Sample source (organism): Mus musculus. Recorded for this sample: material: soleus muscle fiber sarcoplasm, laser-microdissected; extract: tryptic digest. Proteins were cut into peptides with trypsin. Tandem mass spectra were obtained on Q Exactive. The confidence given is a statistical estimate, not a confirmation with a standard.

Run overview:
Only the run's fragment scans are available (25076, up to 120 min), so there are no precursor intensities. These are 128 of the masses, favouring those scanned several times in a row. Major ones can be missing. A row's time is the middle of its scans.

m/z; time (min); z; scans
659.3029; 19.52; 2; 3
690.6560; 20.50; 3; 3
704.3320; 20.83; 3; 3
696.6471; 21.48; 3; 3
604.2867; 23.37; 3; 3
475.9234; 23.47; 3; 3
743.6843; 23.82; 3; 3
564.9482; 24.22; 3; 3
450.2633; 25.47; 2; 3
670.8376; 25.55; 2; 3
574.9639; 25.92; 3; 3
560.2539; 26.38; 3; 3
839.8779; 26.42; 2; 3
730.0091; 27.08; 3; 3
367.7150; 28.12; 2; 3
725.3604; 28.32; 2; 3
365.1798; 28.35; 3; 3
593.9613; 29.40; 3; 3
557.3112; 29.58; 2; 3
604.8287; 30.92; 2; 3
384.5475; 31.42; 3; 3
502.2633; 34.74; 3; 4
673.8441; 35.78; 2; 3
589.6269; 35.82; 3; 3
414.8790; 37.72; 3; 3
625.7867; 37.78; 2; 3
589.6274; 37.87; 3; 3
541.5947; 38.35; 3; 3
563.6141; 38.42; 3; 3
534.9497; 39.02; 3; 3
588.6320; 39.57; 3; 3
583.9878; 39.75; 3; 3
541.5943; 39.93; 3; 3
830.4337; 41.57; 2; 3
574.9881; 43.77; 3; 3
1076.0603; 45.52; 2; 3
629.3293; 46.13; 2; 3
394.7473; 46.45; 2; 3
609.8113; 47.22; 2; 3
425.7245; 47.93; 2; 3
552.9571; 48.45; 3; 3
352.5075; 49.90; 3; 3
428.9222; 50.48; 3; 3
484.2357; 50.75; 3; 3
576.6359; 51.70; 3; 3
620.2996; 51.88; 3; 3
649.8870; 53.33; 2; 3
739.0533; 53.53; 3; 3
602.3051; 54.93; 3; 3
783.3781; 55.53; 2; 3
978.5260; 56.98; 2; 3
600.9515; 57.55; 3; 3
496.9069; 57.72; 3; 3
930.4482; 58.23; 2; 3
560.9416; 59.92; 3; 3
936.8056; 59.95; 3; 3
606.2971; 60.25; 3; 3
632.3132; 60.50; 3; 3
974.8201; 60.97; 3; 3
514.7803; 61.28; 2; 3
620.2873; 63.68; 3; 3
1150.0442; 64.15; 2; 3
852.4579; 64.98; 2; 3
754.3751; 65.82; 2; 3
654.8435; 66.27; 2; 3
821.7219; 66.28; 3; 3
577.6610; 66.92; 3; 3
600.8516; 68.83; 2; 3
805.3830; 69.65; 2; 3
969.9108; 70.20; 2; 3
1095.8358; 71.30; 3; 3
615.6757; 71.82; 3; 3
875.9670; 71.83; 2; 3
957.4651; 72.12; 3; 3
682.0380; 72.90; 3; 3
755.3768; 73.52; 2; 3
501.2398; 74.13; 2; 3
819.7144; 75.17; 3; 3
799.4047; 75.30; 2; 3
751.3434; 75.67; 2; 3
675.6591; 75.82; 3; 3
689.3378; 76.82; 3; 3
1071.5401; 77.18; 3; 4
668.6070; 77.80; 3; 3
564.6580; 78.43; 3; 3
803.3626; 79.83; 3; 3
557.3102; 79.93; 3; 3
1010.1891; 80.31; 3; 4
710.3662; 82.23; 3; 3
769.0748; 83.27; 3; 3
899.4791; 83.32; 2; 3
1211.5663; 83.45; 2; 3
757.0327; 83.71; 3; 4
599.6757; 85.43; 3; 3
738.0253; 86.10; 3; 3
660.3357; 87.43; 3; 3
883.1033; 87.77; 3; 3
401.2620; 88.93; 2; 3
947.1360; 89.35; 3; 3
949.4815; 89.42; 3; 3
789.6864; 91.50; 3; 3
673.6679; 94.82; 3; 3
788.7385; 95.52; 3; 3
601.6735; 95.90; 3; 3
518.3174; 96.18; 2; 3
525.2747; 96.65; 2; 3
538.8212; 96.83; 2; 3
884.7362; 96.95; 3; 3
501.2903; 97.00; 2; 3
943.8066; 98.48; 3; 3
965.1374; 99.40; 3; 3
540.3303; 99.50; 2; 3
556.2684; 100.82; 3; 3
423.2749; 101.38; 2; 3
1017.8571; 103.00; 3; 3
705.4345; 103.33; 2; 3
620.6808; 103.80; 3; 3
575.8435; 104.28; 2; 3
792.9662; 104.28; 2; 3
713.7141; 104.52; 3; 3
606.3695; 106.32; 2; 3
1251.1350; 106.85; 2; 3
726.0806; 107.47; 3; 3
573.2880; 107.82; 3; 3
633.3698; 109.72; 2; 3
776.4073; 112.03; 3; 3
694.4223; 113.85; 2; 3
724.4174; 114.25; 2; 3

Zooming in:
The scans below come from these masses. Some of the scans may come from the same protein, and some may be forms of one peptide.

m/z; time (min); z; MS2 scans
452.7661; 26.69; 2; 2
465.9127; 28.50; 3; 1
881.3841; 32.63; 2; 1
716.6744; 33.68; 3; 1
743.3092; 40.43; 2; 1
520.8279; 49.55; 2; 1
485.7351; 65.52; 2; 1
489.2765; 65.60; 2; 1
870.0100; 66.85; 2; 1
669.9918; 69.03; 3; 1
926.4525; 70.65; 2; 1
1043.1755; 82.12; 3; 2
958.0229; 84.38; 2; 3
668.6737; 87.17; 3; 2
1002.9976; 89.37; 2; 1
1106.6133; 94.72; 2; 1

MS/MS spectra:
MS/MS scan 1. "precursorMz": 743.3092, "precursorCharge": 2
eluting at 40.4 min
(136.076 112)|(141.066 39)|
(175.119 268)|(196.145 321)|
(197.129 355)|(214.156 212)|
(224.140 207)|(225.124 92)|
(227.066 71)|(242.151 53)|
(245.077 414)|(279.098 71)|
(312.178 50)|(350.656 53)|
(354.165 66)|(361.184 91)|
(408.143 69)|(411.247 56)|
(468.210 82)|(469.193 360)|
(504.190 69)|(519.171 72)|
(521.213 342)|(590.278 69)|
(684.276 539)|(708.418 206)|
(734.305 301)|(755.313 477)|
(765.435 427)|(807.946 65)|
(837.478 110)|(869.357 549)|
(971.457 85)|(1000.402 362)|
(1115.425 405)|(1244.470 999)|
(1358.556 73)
Proposed sequence: QLEDMNAYC[Carbamidomethyl]GER (0.99)
Source protein: Myosin-binding protein C, slow-type (Mybpc1, Q6P6L5)
Peak assignments:
m/z 136.076: Imm-Y
m/z 175.119: y1
m/z 214.156: a2
m/z 224.140: b2-H2O
m/z 225.124: b2-NH3
m/z 227.066: int(ED-H2O)
m/z 242.151: b2
m/z 245.077: int(ED)
m/z 354.165: b3-NH3
m/z 361.184: y3
m/z 468.210: b4-H2O
m/z 469.193: b4-NH3
m/z 504.190: y4-NH3
m/z 521.213: y4
m/z 684.276: y5
m/z 734.305: p-H2O^2
m/z 755.313: y6
m/z 869.357: y7
m/z 1000.402: y8
m/z 1115.425: y9
m/z 1244.470: y10

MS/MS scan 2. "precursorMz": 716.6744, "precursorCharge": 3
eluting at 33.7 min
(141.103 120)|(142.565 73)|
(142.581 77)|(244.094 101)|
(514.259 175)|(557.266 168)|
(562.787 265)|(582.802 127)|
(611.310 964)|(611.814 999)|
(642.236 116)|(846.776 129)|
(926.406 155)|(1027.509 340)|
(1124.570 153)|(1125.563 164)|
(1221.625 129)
Proposed sequence: EENEVSAPAPPPEEPNK[Carbamidomethyl]EK (0.10); EENEVSAPAPPPEE[Carbamidomethyl]PNKEK (0.10); EENEVSAPAPPPE[Carbamidomethyl]EPNKEK (0.10); EENEVSAPAPPPEEPNKE[Carbamidomethyl]K (0.10); anything else (0.60)
Source protein: Myosin-binding protein C, slow-type (Mybpc1, Q6P6L5), if the peptide is right
Peak assignments for the leading candidate:
m/z 244.094: int(EN)
m/z 514.259: y8^2
m/z 562.787: y9^2
m/z 611.310: y10^2
m/z 611.814: y10^2 13C
m/z 1027.509: y8
m/z 1124.570: y9
m/z 1221.625: y10

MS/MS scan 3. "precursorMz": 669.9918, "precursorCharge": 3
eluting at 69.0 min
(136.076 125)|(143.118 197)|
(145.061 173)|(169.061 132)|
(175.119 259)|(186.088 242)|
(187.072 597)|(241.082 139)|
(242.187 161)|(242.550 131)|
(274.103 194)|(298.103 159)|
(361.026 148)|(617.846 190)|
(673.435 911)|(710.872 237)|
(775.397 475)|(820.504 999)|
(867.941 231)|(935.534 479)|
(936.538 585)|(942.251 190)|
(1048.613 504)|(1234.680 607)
Proposed sequence: SGEGQEDAGELDFSGLLKR (0.99)
Source protein: Myosin-binding protein C, slow-type (Mybpc1, Q6P6L5)
Peak assignments:
m/z 145.061: b2
m/z 169.061: int(GE-H2O)
m/z 175.119: y1
m/z 186.088: int(GQ)
m/z 187.072: int(GE)
m/z 242.187: int(LK)
m/z 274.103: b3
m/z 617.846: y11^2
m/z 673.435: y6
m/z 710.872: y13^2
m/z 775.397: y14^2
m/z 820.504: y7
m/z 867.941: y16^2
m/z 935.534: y8
m/z 1048.613: y9
m/z 1234.680: y11

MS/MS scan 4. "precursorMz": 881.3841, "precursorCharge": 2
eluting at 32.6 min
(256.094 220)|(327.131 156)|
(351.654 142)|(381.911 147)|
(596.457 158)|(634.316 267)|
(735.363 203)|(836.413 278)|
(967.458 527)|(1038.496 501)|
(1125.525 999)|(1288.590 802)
Proposed sequence: ADSAEYSAMTTGGQSSAK (0.90)
Source protein: Myosin-binding protein C, slow-type (Mybpc1, Q6P6L5)
Peak assignments:
m/z 256.094: b3-H2O
m/z 327.131: b4-H2O
m/z 634.316: y7
m/z 735.363: y8
m/z 836.413: y9
m/z 967.458: y10
m/z 1038.496: y11
m/z 1125.525: y12
m/z 1288.590: y13

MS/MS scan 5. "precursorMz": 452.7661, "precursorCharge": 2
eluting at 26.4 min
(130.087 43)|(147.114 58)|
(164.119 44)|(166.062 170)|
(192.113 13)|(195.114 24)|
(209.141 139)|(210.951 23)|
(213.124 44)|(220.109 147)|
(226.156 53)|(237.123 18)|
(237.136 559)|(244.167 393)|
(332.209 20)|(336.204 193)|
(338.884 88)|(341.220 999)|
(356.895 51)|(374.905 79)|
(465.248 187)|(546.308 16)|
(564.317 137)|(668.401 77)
Proposed sequence: VHVIDPPK (0.99)
Source protein: Myosin-binding protein C, slow-type (Mybpc1, Q6P6L5)
Peak assignments:
m/z 130.087: y1-NH3
m/z 147.114: y1
m/z 195.114: int(PP)
m/z 209.141: a2
m/z 226.156: y2-H2O
m/z 237.136: b2
m/z 244.167: y2
m/z 336.204: b3
m/z 341.220: y3
m/z 465.248: int(HVID)
m/z 546.308: b5-H2O
m/z 564.317: b5
m/z 668.401: y6

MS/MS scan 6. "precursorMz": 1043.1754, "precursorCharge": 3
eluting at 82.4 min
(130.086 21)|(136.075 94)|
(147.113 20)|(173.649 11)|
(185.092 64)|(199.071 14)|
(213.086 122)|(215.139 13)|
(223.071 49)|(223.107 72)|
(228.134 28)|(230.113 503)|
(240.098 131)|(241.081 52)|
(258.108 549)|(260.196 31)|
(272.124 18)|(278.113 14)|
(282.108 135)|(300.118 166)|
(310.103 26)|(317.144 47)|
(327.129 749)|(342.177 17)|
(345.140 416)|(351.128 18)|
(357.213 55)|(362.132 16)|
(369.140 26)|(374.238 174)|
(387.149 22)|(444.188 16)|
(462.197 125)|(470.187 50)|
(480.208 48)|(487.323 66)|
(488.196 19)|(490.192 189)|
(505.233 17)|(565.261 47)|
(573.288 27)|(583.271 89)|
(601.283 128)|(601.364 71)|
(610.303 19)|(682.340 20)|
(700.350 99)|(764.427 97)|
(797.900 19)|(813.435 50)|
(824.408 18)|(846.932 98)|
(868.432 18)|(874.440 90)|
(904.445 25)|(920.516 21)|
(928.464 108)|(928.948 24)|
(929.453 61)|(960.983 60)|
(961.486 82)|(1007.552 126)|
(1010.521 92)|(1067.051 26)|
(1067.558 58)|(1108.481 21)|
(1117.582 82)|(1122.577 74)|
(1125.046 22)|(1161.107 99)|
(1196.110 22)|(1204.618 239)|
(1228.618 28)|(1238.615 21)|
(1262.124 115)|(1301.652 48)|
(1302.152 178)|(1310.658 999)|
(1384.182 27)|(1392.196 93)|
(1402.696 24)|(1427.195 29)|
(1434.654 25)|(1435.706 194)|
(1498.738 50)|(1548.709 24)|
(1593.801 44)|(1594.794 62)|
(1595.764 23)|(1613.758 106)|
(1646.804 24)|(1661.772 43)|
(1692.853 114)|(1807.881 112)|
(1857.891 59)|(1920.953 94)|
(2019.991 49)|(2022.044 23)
Proposed sequence: [Carbamidomethyl]-AESYPDSSTLVIDVAERDDSGVYNINLK (0.70); AE[Carbamidomethyl]SYPDSSTLVIDVAERDDSGVYNINLK (0.05); anything else (0.25)
Source protein: Myosin-binding protein C, slow-type (Mybpc1, Q6P6L5), if the peptide is right
Peak assignments for the leading candidate:
m/z 130.086: y1-NH3
m/z 136.075: Imm-Y
m/z 147.113: y1
m/z 185.092: int(PD-CO)
m/z 213.086: int(PD)
m/z 215.139: int(TL)
m/z 228.134: int(NI)
m/z 230.113: a2
m/z 240.098: b2-H2O
m/z 258.108: b2
m/z 260.196: y2
m/z 278.113: int(YN)
m/z 282.108: int(PDS-H2O)
m/z 300.118: int(PDS)
m/z 317.144: a3
m/z 327.129: b3-H2O
m/z 342.177: int(NIN)
m/z 345.140: b3
m/z 357.213: y3-NH3
m/z 374.238: y3
m/z 387.149: int(PDSS)
m/z 487.323: y4
m/z 488.196: int(PDSST)
m/z 490.192: b4-H2O
m/z 601.283: int(PDSSTL)
m/z 601.364: y5
m/z 610.303: y11-H2O^2
m/z 764.427: y6
m/z 846.932: y15^2
m/z 904.445: y16^2
m/z 920.516: y8
m/z 928.464: y25^3
m/z 960.983: y17^2
m/z 961.486: y17^2 13C
m/z 1007.552: y9
m/z 1010.521: y18^2
m/z 1067.051: y19^2
m/z 1067.558: y19^2 13C
m/z 1108.481: b10
m/z 1117.582: y20^2
m/z 1122.577: y10
m/z 1161.107: y21^2
m/z 1196.110: y22-NH3^2
m/z 1204.618: y22^2
m/z 1262.124: y23^2
m/z 1301.652: y24-H2O^2
m/z 1302.152: y24-NH3^2
m/z 1310.658: y24^2
m/z 1392.196: y25^2
m/z 1427.195: y26-NH3^2
m/z 1434.654: b26^2
m/z 1435.706: y26^2
m/z 1593.801: y14
m/z 1594.794: y14 13C
m/z 1692.853: y15
m/z 1807.881: y16
m/z 1920.953: y17

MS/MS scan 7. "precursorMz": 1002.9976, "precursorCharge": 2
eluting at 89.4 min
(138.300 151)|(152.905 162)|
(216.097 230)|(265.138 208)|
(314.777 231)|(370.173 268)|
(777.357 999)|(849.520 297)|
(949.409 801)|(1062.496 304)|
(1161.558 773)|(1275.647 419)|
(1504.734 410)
Proposed sequence: TNATITELVIGN[Deamidated]EYYFR (0.90)
Source protein: Myosin-binding protein C, slow-type (Mybpc1, Q6P6L5)
Peak assignments:
m/z 216.097: b2
m/z 370.173: b4-H2O
m/z 777.357: y5
m/z 949.409: y7
m/z 1062.496: y8
m/z 1161.558: y9
m/z 1504.734: y12

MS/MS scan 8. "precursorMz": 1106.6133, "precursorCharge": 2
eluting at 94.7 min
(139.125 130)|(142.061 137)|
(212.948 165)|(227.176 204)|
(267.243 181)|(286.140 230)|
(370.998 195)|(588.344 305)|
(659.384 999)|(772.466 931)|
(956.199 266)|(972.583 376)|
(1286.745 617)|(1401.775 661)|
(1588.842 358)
Proposed sequence: IILDGLDADNTVTVIAGSK[Formyl]LR (0.40); anything else (0.60)
Source protein: Myosin-binding protein C, slow-type (Mybpc1, Q6P6L5), if the peptide is right
Peak assignments:
m/z 227.176: b2
m/z 286.140: int(LDG)
m/z 588.344: y5
m/z 659.384: y6
m/z 772.466: y7
m/z 972.583: y9
m/z 1286.745: y12
m/z 1401.775: y13

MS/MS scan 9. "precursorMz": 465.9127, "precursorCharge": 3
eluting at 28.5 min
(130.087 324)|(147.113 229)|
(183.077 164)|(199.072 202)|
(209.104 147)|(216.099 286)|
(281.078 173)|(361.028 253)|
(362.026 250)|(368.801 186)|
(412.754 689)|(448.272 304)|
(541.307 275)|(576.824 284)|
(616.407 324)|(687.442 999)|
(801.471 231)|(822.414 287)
Proposed sequence: NEAGEAHASIK[Formyl]IK (0.45); NEAGEAHASIKIK[Formyl] (0.35); NEAGEAHAS[Formyl]IKIK (0.10)
Source protein: Myosin-binding protein C, slow-type (Mybpc1, Q6P6L5)
Peak assignments for the leading candidate:
m/z 130.087: y1-NH3
m/z 147.113: y1
m/z 209.104: int(AH)
m/z 216.099: a2
m/z 412.754: y7^2
m/z 448.272: y8^2
m/z 541.307: y10^2
m/z 576.824: y11^2
m/z 616.407: y5
m/z 687.442: y6

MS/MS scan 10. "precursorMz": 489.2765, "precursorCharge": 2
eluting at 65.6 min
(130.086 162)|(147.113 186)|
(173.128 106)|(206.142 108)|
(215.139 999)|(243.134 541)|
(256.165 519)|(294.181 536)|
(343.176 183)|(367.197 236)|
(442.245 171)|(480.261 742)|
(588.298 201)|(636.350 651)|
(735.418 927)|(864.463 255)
Proposed sequence: LEVK[Formyl]WFK (0.90)
Source protein: Myosin-binding protein C, slow-type (Mybpc1, Q6P6L5)
Peak assignments:
m/z 130.086: y1-NH3
m/z 147.113: y1
m/z 215.139: a2
m/z 243.134: b2
m/z 256.165: int(VK[Formyl])
m/z 294.181: y2
m/z 343.176: int(K[Formyl]W)
m/z 442.245: int(VK[Formyl]W)
m/z 480.261: y3
m/z 636.350: y4
m/z 735.418: y5
m/z 864.463: y6

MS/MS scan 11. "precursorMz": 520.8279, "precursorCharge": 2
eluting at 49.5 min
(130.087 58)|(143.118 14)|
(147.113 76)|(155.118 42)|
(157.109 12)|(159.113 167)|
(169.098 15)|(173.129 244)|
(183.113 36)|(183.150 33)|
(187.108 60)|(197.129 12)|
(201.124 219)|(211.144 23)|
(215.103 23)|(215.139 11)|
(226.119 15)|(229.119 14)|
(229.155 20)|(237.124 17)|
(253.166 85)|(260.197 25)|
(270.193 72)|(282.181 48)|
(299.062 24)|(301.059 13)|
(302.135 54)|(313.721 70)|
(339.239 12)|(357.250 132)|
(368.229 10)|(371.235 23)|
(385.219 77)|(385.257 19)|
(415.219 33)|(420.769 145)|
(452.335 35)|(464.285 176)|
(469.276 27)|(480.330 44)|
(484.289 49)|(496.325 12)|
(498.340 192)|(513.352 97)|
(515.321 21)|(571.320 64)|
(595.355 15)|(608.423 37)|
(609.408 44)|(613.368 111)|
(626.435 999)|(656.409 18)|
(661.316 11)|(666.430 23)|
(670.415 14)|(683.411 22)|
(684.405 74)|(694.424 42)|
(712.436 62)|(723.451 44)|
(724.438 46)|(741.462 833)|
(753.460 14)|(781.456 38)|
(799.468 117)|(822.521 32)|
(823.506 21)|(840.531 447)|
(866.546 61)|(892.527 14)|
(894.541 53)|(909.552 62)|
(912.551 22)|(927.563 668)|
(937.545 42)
Proposed sequence: LSVDLRPLK (0.99)
Source protein: Myosin-binding protein C, slow-type (Mybpc1, Q6P6L5)
Peak assignments:
m/z 130.087: y1-NH3
m/z 147.113: y1
m/z 159.113: int(SV-CO)
m/z 169.098: int(SV-H2O)
m/z 173.129: a2
m/z 183.113: b2-H2O
m/z 183.150: int(PL-CO)
m/z 187.108: int(SV)
m/z 201.124: b2
m/z 211.144: int(PL)
m/z 215.103: int(VD)
m/z 229.119: int(DL)
m/z 260.197: y2
m/z 270.193: int(LR)
m/z 282.181: b3-H2O
m/z 302.135: int(SVD)
m/z 313.721: y5^2
m/z 339.239: y3-H2O
m/z 357.250: y3
m/z 371.235: y6^2
m/z 385.219: int(DLR)
m/z 415.219: b4
m/z 420.769: y7^2
m/z 464.285: y8^2
m/z 480.330: int(LRPL)
m/z 484.289: int(VDLR)
m/z 496.325: y4-NH3
m/z 513.352: y4
m/z 609.408: y5-NH3
m/z 626.435: y5
m/z 656.409: a6
m/z 684.405: b6
m/z 723.451: y6-H2O
m/z 724.438: y6-NH3
m/z 741.462: y6
m/z 753.460: a7
m/z 781.456: b7
m/z 822.521: y7-H2O
m/z 823.506: y7-NH3
m/z 840.531: y7
m/z 866.546: a8
m/z 894.541: b8
m/z 909.552: y8-H2O
m/z 927.563: y8

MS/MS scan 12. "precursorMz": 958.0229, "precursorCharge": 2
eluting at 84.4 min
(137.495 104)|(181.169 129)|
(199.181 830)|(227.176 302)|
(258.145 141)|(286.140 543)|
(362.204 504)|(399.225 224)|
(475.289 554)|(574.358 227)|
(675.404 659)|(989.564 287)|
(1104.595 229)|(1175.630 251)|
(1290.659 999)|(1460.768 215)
Proposed sequence: IILDGLDADNTVTVIAGSK (0.99)
Source protein: Myosin-binding protein C, slow-type (Mybpc1, Q6P6L5)
Peak assignments:
m/z 199.181: a2
m/z 227.176: b2
m/z 286.140: int(LDG)
m/z 362.204: y4
m/z 399.225: int(ILDG)
m/z 475.289: y5
m/z 574.358: y6
m/z 675.404: y7
m/z 989.564: y10
m/z 1104.595: y11
m/z 1175.630: y12
m/z 1290.659: y13
m/z 1460.768: y15

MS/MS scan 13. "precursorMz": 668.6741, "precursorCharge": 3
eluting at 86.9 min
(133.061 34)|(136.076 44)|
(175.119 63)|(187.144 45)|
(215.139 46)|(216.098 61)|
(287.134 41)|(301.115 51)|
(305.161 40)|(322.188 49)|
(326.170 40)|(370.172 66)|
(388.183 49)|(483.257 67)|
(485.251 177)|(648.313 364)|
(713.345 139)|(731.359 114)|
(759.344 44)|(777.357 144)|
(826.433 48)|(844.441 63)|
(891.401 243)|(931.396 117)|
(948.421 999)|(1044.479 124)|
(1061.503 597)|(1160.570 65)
Against scan 7, this peptide measures about 0.98 Da lighter. Recurring here: that scan's b2 and y5. Moved by the same mass: that scan's y7 to 948.421, y8 to 1061.503, y9 to 1160.570.
Proposed sequence: TNATITELVIGNEYYFR (0.99)
Source protein: Myosin-binding protein C, slow-type (Mybpc1, Q6P6L5)
Peak assignments:
m/z 136.076: Imm-Y
m/z 175.119: y1
m/z 187.144: int(TI-CO)
m/z 215.139: int(TI)
m/z 216.098: b2
m/z 287.134: b3
m/z 301.115: int(GNE)
m/z 305.161: y2-NH3
m/z 322.188: y2
m/z 370.172: b4-H2O
m/z 388.183: b4
m/z 483.257: b5-H2O
m/z 485.251: y3
m/z 648.313: y4
m/z 713.345: b7-H2O
m/z 731.359: b7
m/z 759.344: y5-H2O
m/z 777.357: y5
m/z 826.433: b8-H2O
m/z 844.441: b8
m/z 891.401: y6
m/z 931.396: y7-NH3
m/z 948.421: y7
m/z 1044.479: y8-NH3
m/z 1061.503: y8
m/z 1160.570: y9

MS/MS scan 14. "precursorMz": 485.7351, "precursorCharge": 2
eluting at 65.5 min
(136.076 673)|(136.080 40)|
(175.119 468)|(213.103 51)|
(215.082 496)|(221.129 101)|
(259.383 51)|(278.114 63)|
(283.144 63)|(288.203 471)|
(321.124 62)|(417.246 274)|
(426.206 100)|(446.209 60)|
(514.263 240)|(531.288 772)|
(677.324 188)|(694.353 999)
Proposed sequence: unidentified

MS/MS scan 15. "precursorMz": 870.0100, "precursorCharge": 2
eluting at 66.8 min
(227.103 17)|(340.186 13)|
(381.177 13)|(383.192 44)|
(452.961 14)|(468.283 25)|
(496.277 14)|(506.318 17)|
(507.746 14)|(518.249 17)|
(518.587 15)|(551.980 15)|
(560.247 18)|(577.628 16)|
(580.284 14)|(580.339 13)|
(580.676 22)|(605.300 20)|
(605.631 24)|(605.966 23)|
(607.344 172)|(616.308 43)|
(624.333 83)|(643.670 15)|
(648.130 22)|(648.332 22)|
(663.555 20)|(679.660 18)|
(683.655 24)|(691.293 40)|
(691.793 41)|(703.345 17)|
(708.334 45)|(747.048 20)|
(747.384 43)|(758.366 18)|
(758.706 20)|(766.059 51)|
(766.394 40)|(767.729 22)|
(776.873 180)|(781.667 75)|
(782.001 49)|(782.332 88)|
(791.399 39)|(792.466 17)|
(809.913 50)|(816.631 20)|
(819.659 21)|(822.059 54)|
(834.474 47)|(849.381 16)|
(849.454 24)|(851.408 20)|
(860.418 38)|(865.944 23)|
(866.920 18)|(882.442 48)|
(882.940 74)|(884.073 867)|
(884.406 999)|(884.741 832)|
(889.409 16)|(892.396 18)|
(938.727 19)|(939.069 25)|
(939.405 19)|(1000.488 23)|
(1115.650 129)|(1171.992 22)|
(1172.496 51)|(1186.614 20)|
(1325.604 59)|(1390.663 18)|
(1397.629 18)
Proposed sequence: unidentified

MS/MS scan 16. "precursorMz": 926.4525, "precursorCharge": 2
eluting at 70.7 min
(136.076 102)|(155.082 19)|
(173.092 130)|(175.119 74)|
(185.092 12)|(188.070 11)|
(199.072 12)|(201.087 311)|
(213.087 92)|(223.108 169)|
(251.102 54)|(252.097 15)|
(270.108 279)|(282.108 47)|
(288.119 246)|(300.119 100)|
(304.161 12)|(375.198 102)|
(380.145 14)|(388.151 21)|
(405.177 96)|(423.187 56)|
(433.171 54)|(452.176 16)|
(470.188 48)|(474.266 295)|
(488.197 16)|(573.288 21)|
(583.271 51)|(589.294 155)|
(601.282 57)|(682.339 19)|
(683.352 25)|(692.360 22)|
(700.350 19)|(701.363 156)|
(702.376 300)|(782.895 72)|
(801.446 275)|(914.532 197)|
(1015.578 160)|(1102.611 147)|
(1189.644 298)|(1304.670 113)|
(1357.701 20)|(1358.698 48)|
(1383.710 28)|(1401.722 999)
Proposed sequence: AESYPDSSTLVIDVAER (0.99)
Source protein: Myosin-binding protein C, slow-type (Mybpc1, Q6P6L5)
Peak assignments:
m/z 136.076: Imm-Y
m/z 173.092: a2
m/z 175.119: y1
m/z 185.092: int(PD-CO)
m/z 201.087: b2
m/z 213.087: int(PD)
m/z 223.108: int(SY-CO)
m/z 251.102: int(SY)
m/z 270.108: b3-H2O
m/z 282.108: int(PDS-H2O)
m/z 288.119: b3
m/z 300.119: int(PDS)
m/z 304.161: y2
m/z 375.198: y3
m/z 380.145: int(ESY)
m/z 433.171: b4-H2O
m/z 474.266: y4
m/z 488.197: int(PDSST)
m/z 589.294: y5
m/z 601.282: int(PDSSTL)
m/z 692.360: y13-H2O^2
m/z 701.363: y13^2
m/z 702.376: y6
m/z 782.895: y14^2
m/z 801.446: y7
m/z 914.532: y8
m/z 1015.578: y9
m/z 1102.611: y10
m/z 1189.644: y11
m/z 1304.670: y12
m/z 1383.710: y13-H2O
m/z 1401.722: y13

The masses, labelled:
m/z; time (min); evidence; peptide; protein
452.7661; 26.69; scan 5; VHVIDPPK; Mybpc1
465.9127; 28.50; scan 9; NEAGEAHASIK[Formyl]IK (site uncertain); Mybpc1
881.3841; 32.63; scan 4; ADSAEYSAMTTGGQSSAK; Mybpc1
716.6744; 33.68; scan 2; EENEVSAPAPPPEEPNK[Carbamidomethyl]EK (only a guess); Mybpc1, if the peptide is right
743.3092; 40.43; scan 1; QLEDMNAYC[Carbamidomethyl]GER; Mybpc1
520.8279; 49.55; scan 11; LSVDLRPLK; Mybpc1
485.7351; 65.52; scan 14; unknown; -
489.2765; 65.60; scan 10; LEVK[Formyl]WFK; Mybpc1
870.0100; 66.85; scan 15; unknown; -
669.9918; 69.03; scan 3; SGEGQEDAGELDFSGLLKR; Mybpc1
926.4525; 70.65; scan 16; AESYPDSSTLVIDVAER; Mybpc1
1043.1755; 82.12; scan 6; [Carbamidomethyl]-AESYPDSSTLVIDVAERDDSGVYNINLK (uncertain); Mybpc1, if the peptide is right
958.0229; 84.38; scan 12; IILDGLDADNTVTVIAGSK; Mybpc1
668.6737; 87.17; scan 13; TNATITELVIGNEYYFR; Mybpc1
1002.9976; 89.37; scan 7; TNATITELVIGN[Deamidated]EYYFR; Mybpc1
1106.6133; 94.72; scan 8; IILDGLDADNTVTVIAGSK[Formyl]LR (only a guess); Mybpc1, if the peptide is right

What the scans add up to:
- Scans 1, 3, 4, 5, 7, 9, 10, 11, 12, 13 and 16: 10 peptides of Myosin-binding protein C, slow-type (Mybpc1, Q6P6L5). These scans cover residues 179-197, 282-288, 348-359, 409-435, 517-543, 576-592, 604-616 and 971-987 of its 1124 residues. Scans 2, 6 and 8 may belong here too.